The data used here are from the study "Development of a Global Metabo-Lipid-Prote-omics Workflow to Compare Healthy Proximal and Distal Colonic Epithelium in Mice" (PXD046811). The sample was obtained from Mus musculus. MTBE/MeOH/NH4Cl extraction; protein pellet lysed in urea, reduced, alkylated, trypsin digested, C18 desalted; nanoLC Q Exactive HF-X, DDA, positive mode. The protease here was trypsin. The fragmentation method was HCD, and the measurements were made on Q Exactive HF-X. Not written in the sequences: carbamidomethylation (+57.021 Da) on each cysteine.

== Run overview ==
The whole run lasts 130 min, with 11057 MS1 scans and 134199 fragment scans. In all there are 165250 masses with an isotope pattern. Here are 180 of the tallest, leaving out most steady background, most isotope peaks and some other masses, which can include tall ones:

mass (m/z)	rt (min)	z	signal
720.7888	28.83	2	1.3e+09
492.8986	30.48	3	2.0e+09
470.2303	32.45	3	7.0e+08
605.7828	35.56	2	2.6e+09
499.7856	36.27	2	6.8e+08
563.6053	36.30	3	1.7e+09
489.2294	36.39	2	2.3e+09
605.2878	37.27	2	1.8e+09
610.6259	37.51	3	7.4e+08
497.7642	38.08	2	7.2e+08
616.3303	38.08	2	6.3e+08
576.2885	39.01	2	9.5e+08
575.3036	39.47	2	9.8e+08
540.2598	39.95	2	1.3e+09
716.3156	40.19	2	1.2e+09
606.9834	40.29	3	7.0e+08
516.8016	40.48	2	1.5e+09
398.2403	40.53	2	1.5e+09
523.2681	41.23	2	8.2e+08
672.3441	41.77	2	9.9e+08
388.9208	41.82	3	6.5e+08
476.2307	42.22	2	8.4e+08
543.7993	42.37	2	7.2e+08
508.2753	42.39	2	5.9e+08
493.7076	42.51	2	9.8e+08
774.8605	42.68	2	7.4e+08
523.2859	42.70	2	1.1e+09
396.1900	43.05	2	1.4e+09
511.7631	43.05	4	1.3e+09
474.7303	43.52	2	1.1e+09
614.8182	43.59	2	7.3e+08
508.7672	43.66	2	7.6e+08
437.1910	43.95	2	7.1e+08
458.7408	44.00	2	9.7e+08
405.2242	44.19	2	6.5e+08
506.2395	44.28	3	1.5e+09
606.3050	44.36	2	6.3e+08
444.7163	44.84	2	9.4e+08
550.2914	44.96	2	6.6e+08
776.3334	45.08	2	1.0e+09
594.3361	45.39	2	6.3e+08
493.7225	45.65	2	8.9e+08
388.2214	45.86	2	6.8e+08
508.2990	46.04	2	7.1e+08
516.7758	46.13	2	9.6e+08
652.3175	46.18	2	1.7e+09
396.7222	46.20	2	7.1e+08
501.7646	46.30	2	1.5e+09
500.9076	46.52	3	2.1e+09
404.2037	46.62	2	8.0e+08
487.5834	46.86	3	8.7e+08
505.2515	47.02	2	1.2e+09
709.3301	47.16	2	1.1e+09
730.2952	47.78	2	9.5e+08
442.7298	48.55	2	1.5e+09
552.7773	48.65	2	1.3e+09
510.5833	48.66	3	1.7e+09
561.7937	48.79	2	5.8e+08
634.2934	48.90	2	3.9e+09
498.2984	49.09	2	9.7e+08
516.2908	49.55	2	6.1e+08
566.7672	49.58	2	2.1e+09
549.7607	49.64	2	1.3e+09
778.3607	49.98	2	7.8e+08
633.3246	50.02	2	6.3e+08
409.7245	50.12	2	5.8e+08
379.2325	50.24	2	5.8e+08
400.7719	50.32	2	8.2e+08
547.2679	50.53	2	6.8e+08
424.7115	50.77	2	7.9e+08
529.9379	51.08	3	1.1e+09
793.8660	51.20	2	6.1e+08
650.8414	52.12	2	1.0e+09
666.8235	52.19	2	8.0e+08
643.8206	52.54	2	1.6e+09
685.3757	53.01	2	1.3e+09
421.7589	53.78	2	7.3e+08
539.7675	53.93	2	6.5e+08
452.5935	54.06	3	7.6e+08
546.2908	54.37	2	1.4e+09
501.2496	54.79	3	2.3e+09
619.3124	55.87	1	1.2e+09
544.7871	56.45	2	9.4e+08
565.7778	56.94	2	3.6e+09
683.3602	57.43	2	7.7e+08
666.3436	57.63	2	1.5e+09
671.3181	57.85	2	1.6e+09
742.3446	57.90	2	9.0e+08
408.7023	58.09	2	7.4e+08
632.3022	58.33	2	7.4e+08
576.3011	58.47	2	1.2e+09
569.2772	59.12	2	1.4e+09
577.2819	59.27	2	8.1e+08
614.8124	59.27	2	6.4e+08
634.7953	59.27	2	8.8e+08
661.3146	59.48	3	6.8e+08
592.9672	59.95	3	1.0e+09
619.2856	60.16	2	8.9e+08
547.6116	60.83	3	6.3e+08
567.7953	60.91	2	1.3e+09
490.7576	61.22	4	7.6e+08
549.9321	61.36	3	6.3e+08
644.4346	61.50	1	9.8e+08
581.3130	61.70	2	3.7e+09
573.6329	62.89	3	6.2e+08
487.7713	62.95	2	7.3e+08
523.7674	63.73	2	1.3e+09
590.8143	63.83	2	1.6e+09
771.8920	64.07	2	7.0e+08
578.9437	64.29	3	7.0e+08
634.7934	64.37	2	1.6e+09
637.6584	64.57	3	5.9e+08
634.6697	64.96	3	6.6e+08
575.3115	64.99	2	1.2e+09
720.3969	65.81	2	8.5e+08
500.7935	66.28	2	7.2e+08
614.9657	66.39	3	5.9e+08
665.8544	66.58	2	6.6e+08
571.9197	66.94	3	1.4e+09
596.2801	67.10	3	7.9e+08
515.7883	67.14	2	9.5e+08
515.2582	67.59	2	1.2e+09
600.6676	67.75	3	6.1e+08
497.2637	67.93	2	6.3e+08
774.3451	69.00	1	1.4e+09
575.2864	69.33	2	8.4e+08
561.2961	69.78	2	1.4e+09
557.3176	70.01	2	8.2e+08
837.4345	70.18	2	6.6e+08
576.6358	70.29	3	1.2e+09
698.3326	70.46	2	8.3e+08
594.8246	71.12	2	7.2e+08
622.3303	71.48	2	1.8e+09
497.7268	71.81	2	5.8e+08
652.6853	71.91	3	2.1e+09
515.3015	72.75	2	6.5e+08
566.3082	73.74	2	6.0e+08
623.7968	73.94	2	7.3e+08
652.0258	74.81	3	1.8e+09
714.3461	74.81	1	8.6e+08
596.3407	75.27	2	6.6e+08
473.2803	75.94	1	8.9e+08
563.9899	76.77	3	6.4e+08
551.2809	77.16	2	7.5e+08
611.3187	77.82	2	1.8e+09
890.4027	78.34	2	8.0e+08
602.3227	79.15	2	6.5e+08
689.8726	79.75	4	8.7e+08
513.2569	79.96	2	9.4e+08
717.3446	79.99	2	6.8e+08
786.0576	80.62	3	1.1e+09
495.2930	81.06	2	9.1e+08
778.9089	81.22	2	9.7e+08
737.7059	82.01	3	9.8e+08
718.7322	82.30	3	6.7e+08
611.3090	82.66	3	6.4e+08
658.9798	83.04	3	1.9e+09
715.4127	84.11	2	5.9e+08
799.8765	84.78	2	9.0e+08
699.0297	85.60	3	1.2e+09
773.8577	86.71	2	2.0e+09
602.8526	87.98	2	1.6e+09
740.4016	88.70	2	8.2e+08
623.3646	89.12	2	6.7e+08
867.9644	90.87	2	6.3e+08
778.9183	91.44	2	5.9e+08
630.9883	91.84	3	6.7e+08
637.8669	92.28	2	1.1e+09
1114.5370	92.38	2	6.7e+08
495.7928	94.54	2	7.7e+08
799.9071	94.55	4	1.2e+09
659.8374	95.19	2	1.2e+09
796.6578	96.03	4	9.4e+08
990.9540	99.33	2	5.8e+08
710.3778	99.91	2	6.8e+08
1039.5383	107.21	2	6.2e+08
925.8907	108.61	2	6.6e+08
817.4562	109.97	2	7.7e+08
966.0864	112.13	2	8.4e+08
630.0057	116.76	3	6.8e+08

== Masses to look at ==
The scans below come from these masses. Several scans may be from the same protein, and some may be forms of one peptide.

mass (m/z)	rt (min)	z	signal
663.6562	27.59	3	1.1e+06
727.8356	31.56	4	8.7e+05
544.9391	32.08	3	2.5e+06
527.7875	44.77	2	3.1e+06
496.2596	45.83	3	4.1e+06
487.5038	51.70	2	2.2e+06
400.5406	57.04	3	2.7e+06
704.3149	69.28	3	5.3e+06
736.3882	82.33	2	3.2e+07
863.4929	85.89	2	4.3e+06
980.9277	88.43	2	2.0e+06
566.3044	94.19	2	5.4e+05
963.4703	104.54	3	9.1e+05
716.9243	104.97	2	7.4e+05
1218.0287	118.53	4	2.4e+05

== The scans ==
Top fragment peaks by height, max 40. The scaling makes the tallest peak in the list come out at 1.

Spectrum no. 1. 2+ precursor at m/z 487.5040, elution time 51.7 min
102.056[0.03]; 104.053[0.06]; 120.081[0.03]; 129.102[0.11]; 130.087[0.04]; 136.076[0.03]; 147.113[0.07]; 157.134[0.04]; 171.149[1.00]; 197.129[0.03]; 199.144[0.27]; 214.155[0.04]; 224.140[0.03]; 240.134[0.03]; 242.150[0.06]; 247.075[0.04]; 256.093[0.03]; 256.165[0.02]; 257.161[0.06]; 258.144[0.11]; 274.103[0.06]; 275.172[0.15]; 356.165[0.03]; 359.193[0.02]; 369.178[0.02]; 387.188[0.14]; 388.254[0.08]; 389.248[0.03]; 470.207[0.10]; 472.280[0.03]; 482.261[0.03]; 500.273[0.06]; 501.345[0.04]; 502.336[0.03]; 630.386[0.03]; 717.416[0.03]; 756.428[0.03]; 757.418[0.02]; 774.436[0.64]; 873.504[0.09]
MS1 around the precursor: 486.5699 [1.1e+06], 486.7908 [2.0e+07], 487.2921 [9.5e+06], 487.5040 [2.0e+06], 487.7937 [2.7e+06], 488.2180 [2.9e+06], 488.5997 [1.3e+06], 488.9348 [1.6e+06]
Peak identities: no assignments
Suggested sequence: unidentified
Seems to contain ions of: VVGSELIQK [z=2] - y1 147.113, b2 199.144, b3 256.165, y2 275.172, y3 388.254, y5 630.386, y6 717.416, y7 774.436, y8 873.504

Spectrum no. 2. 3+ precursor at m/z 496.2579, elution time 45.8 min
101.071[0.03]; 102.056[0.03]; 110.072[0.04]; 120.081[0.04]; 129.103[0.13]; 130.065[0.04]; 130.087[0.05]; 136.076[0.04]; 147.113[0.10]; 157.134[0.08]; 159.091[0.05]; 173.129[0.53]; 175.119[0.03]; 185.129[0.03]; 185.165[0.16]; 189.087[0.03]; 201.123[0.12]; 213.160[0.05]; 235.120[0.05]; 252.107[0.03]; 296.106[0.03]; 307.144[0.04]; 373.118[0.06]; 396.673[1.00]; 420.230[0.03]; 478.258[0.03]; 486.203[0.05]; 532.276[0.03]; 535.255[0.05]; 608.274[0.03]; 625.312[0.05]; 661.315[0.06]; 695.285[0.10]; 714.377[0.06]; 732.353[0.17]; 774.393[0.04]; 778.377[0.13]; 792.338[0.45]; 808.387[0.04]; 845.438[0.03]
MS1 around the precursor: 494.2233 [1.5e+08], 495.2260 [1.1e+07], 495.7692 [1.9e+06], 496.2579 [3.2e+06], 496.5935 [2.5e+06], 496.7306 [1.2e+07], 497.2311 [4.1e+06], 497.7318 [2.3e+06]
Peak identities:
101.071 a1
102.056 immonium E
129.103 y1-H2O
130.087 y1-NH3
147.113 y1
159.091 immonium W
478.258 b8++
532.276 y4
625.312 b5-NH3
661.315 y5
732.353 y6
845.438 y7
Suggested sequence: QKWQALAEQQEK (0.90)
Protein: cGMP-specific 3',5'-cyclic phosphodiesterase (Pde5a, Q8CG03)
Probable co-eluting peptide: SLPCDICK [z=2] - b2 201.123, y2 307.144, y3 420.230, y4 535.255, y5 695.285, y6 792.338

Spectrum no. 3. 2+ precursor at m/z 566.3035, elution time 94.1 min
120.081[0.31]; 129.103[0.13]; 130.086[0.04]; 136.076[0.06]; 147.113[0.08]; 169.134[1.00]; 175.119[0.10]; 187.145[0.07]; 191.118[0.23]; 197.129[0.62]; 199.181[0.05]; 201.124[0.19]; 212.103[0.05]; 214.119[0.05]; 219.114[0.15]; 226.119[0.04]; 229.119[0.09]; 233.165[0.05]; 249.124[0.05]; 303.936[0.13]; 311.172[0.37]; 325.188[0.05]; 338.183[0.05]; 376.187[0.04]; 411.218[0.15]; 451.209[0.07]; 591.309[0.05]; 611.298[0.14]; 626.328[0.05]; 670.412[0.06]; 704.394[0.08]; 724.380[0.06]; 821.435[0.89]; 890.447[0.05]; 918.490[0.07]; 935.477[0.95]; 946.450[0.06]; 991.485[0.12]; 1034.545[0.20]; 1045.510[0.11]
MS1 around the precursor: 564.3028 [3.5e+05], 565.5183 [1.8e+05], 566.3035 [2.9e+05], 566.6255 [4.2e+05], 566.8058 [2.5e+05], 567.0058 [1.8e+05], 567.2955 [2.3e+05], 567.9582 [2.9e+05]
Peak identities:
136.076 immonium Y
169.134 a2
175.119 y1
197.129 b2
212.103 NP internal
214.119 VN internal
311.172 b3
325.188 NPL internal
338.183 y2
411.218 y6++
611.298 y4
724.380 y5
821.435 y6
935.477 y7
1034.545 y8
Suggested sequence: PVNPLCIYR (0.99)
Protein: Antithrombin-III (Serpinc1, P32261)

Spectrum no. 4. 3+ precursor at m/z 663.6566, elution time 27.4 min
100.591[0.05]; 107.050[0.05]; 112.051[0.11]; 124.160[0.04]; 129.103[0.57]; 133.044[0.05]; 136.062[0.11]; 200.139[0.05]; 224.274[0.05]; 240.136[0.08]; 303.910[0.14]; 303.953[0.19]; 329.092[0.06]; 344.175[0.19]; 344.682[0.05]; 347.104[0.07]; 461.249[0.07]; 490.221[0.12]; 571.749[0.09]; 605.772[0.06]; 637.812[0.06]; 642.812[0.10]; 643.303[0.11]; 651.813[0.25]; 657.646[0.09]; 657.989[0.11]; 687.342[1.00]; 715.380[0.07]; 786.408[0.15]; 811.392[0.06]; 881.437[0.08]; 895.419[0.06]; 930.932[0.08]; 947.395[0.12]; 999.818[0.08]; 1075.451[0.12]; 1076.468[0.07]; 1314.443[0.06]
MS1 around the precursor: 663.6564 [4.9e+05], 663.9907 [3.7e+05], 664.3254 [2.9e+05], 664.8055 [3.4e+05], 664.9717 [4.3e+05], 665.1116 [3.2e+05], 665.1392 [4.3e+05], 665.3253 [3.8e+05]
Peak identities:
200.139 b2
344.175 y6++
461.249 y4
642.812 b12-H2O++
643.303 b12-NH3++
651.813 b12++
657.646 precursor-H2O+++
687.342 y6
786.408 y7
895.419 y16++
930.932 y17++
947.395 b9
1075.451 b10
Suggested sequence: KATEEDGSEQKVPEATNR (0.90)
Protein: Antithrombin-III (Serpinc1, P32261)

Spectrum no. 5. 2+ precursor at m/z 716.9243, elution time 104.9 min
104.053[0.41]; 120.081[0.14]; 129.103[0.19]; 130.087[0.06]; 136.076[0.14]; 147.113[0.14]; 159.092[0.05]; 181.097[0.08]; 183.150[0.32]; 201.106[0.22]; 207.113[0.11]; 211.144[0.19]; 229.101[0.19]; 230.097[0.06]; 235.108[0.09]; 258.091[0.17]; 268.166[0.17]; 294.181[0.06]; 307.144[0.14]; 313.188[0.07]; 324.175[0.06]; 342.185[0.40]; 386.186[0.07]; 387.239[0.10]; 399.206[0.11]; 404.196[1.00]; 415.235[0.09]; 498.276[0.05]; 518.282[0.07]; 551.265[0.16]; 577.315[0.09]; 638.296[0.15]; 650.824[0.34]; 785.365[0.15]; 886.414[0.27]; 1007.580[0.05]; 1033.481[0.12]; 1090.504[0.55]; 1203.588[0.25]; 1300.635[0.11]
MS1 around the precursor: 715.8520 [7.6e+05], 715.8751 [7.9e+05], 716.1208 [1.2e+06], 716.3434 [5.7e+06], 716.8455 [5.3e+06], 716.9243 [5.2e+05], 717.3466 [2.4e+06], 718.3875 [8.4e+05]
Peak identities:
129.103 y1-H2O
130.087 y1-NH3
136.076 immonium Y
147.113 y1
313.188 b3
1007.580 y9
Suggested sequence: QAILATDLALYIK (0.90)
Protein: cGMP-specific 3',5'-cyclic phosphodiesterase (Pde5a, Q8CG03)
Probable co-eluting peptide: MPLGFTFSFPCK [z=2] - b2 229.101, y2 307.144, b3 342.185, b4 399.206, y3 404.196, y4 551.265, y5 638.296, y6 785.365, y7 886.414, y8 1033.481, y9 1090.504, y10 1203.588, y11 1300.635

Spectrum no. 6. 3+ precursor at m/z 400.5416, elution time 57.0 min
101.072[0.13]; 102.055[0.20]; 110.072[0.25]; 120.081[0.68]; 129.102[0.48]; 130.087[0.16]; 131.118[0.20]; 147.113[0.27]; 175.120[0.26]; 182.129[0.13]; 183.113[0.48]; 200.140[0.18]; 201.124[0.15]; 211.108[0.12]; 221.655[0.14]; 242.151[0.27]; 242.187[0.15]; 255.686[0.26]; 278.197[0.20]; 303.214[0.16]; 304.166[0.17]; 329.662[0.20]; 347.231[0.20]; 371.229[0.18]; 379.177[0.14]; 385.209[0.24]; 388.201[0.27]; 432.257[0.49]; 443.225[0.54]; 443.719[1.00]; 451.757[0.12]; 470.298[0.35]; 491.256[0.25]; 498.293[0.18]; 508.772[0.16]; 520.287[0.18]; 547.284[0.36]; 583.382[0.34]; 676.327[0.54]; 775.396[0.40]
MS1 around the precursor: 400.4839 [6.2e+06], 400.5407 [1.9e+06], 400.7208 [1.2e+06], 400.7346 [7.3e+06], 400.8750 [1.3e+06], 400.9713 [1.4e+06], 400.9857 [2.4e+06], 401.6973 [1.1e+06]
Peak identities:
102.055 immonium E
120.081 immonium F
129.102 y1-H2O
130.087 y1-NH3
147.113 y1
347.231 y3
388.201 b3-NH3
Suggested sequence: FRTEDGFSLK (0.60); else other (0.40)
Protein: Antithrombin-III (Serpinc1, P32261), if the peptide is right
Probable co-eluting peptide: LKEVLLQVEDERK [z=4] - b2 242.187, y2 303.214, b3 371.229, y3 432.257, b4 470.298, y4 547.284, b5 583.382, y5 676.327, y6 775.396

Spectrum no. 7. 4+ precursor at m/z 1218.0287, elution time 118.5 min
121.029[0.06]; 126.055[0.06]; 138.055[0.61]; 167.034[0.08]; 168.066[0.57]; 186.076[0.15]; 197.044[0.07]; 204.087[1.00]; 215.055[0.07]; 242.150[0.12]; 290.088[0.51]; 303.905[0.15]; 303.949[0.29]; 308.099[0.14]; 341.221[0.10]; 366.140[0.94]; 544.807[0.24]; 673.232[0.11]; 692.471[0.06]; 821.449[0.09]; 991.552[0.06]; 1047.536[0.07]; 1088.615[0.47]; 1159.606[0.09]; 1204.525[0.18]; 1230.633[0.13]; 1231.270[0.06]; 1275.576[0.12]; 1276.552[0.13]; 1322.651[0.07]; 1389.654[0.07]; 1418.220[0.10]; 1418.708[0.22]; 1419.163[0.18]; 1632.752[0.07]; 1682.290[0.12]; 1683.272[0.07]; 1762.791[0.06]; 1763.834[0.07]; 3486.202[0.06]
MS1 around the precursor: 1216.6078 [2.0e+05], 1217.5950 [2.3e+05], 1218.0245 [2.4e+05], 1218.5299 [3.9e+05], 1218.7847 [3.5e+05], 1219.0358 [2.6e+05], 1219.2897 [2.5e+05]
Peak identities: no assignments
Suggested sequence: no confident match

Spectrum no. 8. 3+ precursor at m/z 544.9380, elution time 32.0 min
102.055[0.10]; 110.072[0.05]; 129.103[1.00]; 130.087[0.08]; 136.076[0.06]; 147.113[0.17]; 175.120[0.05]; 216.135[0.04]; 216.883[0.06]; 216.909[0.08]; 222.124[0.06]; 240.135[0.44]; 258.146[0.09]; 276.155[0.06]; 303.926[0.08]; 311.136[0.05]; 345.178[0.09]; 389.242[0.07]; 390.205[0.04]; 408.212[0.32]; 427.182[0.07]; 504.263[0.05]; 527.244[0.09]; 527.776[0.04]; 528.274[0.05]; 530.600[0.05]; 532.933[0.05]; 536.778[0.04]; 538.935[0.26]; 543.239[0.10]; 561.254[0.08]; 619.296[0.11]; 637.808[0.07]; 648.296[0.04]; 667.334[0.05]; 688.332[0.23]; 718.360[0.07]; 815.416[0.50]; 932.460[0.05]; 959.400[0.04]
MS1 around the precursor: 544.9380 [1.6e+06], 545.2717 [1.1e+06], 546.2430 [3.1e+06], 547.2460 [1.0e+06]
Peak identities:
102.055 a1
129.103 y1-H2O
130.087 y1-NH3
147.113 y1
240.135 b2-H2O
258.146 b2
276.155 y2
389.242 y3
408.212 y7++
427.182 PVDD internal
504.263 y4
527.776 y9-H2O++
528.274 y9-NH3++
536.778 y9++
538.935 precursor-H2O+++
543.239 b5-H2O
561.254 b5
619.296 y5
637.808 y11++
688.332 y12++
718.360 y6
815.416 y7
Suggested sequence: EKTSDEKPVDDIEK (0.99)
Protein: Large ribosomal subunit protein uL1m (Mrpl1, Q99N96)

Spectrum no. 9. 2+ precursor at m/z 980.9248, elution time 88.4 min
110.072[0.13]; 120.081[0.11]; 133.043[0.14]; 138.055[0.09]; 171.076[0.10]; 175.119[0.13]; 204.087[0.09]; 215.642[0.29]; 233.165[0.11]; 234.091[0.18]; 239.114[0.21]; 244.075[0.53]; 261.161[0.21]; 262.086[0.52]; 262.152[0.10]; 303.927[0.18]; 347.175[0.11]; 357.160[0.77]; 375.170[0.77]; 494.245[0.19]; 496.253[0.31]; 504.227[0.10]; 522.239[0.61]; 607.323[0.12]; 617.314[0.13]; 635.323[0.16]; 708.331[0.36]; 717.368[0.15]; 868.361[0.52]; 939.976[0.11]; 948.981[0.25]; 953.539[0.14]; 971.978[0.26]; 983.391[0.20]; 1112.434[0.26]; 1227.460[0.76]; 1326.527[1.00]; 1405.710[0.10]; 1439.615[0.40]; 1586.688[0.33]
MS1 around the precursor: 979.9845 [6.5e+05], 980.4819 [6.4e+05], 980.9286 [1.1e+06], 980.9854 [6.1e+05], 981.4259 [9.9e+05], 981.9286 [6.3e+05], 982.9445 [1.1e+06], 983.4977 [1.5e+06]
Peak identities:
120.081 immonium F
133.043 a1
175.119 y1
233.165 IF-CO internal
234.091 a2
244.075 b2-H2O
261.161 IF internal
262.086 b2
262.152 y2
347.175 a3
357.160 b3-H2O
375.170 b3
494.245 a4
496.253 y4
504.227 b4-H2O
522.239 b4
617.314 b5-H2O
635.323 b5
708.331 y6
868.361 y7
983.391 y8
1112.434 y9
1227.460 y10
1326.527 y11
1439.615 y12
1586.688 y13
Suggested sequence: CTIFIVDEDCPDSFSR (0.99)
Protein: cGMP-specific 3',5'-cyclic phosphodiesterase (Pde5a, Q8CG03)

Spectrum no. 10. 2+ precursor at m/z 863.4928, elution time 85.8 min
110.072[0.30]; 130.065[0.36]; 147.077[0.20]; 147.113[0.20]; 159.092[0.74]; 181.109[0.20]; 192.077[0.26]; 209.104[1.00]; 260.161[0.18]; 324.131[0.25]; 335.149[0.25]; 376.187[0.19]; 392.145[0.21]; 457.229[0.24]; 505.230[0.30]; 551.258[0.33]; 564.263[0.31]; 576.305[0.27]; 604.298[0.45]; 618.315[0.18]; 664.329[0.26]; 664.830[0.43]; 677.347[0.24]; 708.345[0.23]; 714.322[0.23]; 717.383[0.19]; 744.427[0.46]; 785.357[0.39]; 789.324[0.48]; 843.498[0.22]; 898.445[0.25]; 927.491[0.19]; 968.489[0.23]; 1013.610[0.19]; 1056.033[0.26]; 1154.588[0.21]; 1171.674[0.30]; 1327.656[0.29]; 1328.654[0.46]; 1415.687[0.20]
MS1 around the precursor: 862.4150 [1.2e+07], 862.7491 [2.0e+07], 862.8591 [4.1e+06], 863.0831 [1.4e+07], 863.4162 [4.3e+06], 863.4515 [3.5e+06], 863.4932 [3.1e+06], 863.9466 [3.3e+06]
Peak identities:
147.113 y1
744.427 y7
843.498 y8
1013.610 y10
1171.674 y12
Suggested sequence: ELQALSAAVVPSAQTLK (0.90)
Protein: cGMP-specific 3',5'-cyclic phosphodiesterase (Pde5a, Q8CG03)
Probable co-eluting peptide: AHDGGIYAISWSPDSTHLLSASGDK [z=3] - b2 209.104, b3 324.131, b6 551.258, y6 564.263, y7 677.347, b7 714.322, b8 785.357, b9 898.445, y9 927.491, y13 1327.656

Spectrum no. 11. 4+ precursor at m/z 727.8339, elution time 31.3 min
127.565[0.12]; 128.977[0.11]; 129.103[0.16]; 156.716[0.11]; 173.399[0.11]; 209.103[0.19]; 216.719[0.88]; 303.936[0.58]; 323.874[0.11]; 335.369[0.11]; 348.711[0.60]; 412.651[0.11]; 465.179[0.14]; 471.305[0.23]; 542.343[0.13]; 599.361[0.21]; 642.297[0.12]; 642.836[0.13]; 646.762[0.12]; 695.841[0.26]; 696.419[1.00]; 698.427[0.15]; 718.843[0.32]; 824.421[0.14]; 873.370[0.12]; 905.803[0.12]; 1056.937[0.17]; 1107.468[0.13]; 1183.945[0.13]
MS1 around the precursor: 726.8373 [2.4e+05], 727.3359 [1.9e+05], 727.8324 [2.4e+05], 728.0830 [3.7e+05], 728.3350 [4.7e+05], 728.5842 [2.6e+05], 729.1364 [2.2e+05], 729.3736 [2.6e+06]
Peak identities:
129.103 y1-H2O
209.103 b2
348.711 y7++
471.305 y4
542.343 y5
599.361 y6
696.419 y7
824.421 y16++
Suggested sequence: AHTESCSCSLQQSPHADNTTPGAPARK (0.60); else other (0.40)
Protein: cGMP-specific 3',5'-cyclic phosphodiesterase (Pde5a, Q8CG03), if the peptide is right

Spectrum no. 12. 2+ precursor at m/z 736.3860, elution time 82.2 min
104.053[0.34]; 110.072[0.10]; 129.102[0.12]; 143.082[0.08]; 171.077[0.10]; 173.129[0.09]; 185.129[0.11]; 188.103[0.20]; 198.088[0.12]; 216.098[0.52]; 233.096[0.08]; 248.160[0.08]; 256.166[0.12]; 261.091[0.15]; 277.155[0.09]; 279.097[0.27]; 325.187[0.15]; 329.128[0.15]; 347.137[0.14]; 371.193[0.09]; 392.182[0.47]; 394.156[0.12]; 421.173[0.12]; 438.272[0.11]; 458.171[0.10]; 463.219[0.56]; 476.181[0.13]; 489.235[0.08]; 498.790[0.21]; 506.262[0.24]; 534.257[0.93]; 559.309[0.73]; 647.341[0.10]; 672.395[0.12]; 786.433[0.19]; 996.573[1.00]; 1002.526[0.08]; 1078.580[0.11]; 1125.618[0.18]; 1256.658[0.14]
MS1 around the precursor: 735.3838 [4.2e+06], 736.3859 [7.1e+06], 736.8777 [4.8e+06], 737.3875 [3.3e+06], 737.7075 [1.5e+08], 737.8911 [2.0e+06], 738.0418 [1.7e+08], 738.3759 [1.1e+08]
Peak identities:
104.053 immonium M
129.102 y1-H2O
188.103 a2
198.088 b2-H2O
216.098 b2
233.096 TM internal
248.160 y2
261.091 ME internal
325.187 PLN internal
329.128 b3-H2O
347.137 b3
438.272 PLNI internal
458.171 b4-H2O
476.181 b4
498.790 y9++
559.309 y5
672.395 y6
786.433 y7
996.573 y9
1125.618 y10
1256.658 y11
Suggested sequence: NTMEPLNIPDVTK (0.90)
Protein: cGMP-specific 3',5'-cyclic phosphodiesterase (Pde5a, Q8CG03)

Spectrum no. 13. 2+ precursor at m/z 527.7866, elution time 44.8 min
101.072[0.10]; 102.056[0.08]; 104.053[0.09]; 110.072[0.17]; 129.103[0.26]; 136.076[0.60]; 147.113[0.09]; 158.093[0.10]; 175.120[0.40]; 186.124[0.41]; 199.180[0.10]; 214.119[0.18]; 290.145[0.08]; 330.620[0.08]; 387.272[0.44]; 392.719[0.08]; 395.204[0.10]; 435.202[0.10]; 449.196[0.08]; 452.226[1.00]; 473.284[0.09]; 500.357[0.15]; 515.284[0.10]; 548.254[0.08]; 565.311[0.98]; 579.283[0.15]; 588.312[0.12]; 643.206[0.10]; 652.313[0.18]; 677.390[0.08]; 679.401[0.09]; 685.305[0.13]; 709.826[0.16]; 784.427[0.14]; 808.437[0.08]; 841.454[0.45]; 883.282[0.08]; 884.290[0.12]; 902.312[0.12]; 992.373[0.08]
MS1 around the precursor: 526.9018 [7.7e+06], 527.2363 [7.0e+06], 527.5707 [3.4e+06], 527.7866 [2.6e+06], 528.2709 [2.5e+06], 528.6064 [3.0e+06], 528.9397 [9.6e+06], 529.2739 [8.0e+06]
Peak identities:
101.072 immonium Q
158.093 y1-NH3
175.120 y1
186.124 a2
214.119 b2
392.719 y7++
473.284 y4
588.312 y5
784.427 y7
841.454 y8
Suggested sequence: NVGPVDAQVR (0.99)
Protein: DnaJ homolog subfamily C member 24 (Dnajc24, Q91ZF0)

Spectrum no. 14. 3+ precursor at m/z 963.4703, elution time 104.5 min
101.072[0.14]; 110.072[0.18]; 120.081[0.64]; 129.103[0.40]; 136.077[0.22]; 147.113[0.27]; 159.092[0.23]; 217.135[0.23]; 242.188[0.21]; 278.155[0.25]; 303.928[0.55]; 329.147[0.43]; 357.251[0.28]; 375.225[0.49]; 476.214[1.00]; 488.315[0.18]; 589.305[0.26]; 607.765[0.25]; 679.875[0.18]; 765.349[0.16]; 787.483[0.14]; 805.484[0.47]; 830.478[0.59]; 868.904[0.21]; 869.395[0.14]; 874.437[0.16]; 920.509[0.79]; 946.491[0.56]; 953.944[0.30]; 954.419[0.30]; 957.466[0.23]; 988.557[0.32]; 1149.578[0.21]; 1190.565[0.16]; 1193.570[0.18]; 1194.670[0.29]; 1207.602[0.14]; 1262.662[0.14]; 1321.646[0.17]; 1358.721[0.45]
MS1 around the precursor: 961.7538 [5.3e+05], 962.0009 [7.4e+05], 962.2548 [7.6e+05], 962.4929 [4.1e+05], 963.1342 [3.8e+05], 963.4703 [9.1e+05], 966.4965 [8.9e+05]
Peak identities:
110.072 immonium H
120.081 immonium F
129.103 y1-H2O
147.113 y1
159.092 immonium W
217.135 a2
242.188 y2-H2O
357.251 y3
607.765 b10++
679.875 y12++
988.557 y9
1321.646 y23++
1358.721 y12
Suggested sequence: FPWTNENMGHVNTPCIGSLLCTPIK with an M+2 precursor (0.80); else other (0.20)
Protein: cGMP-specific 3',5'-cyclic phosphodiesterase (Pde5a, Q8CG03), if the peptide is right

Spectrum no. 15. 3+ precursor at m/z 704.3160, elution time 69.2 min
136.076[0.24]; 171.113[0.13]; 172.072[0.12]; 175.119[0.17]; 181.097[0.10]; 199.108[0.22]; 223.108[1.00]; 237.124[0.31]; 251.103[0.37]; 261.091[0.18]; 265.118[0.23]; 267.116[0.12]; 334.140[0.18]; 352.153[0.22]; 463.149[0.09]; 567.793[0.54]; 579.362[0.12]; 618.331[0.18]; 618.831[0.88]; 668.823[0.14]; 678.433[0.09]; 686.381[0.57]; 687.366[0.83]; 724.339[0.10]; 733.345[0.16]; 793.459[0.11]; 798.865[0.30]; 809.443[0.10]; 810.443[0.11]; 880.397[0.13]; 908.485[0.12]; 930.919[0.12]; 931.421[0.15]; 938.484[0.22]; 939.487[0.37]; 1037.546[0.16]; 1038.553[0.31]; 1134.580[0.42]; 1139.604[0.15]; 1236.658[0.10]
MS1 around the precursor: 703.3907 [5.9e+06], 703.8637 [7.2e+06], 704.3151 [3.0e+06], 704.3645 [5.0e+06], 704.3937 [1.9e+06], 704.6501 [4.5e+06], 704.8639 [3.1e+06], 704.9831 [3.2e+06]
Peak identities:
136.076 immonium Y
175.119 y1
223.108 a2
237.124 YT-CO internal
251.103 b2
261.091 ME internal
265.118 YT internal
334.140 b3-H2O
352.153 b3
463.149 MESD internal
567.793 y9++
579.362 y4
668.823 y11++
678.433 y5
724.339 y12-H2O++
733.345 y12++
793.459 y6
798.865 y13++
880.397 y14++
908.485 y7
930.919 y15++
931.421 y15++ 13C
1134.580 y9
Suggested sequence: SYTYMESDPEDDVYLKR (0.99)
Protein: Large ribosomal subunit protein uL1m (Mrpl1, Q99N96)

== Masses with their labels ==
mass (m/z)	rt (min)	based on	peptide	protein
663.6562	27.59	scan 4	KATEEDGSEQKVPEATNR	Serpinc1
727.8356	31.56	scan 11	AHTESCSCSLQQSPHADNTTPGAPARK (uncertain)	Pde5a, if the peptide is right
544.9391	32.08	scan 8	EKTSDEKPVDDIEK	Mrpl1
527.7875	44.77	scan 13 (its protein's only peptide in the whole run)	NVGPVDAQVR	Dnajc24 (rests on one peptide)
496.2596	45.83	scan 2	QKWQALAEQQEK	Pde5a
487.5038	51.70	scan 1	unknown	-
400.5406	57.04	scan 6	FRTEDGFSLK (uncertain)	Serpinc1, if the peptide is right
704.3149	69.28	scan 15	SYTYMESDPEDDVYLKR	Mrpl1
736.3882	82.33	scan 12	NTMEPLNIPDVTK	Pde5a
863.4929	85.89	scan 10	ELQALSAAVVPSAQTLK	Pde5a
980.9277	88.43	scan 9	CTIFIVDEDCPDSFSR	Pde5a
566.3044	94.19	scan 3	PVNPLCIYR	Serpinc1
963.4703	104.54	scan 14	FPWTNENMGHVNTPCIGSLLCTPIK with an M+2 precursor (uncertain)	Pde5a, if the peptide is right
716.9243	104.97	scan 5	QAILATDLALYIK	Pde5a
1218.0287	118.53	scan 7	unknown	-

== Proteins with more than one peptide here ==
- Scans 2, 5, 9, 10 and 12: 5 peptides of cGMP-specific 3',5'-cyclic phosphodiesterase (Pde5a, Q8CG03). These scans cover residues 357-372, 407-419, 529-545, 708-720 and 841-852 of its 865 residues. Scans 11 and 14 may belong here too.
- Scans 3 and 4: 2 peptides of Antithrombin-III (Serpinc1, P32261). These scans cover residues 49-57 and 62-79 of its 465 residues. Scan 6 may belong here too.
- Scans 8 and 15: 2 peptides of Large ribosomal subunit protein uL1m (Mrpl1, Q99N96). These scans cover residues 63-76 and 79-95 of its 336 residues.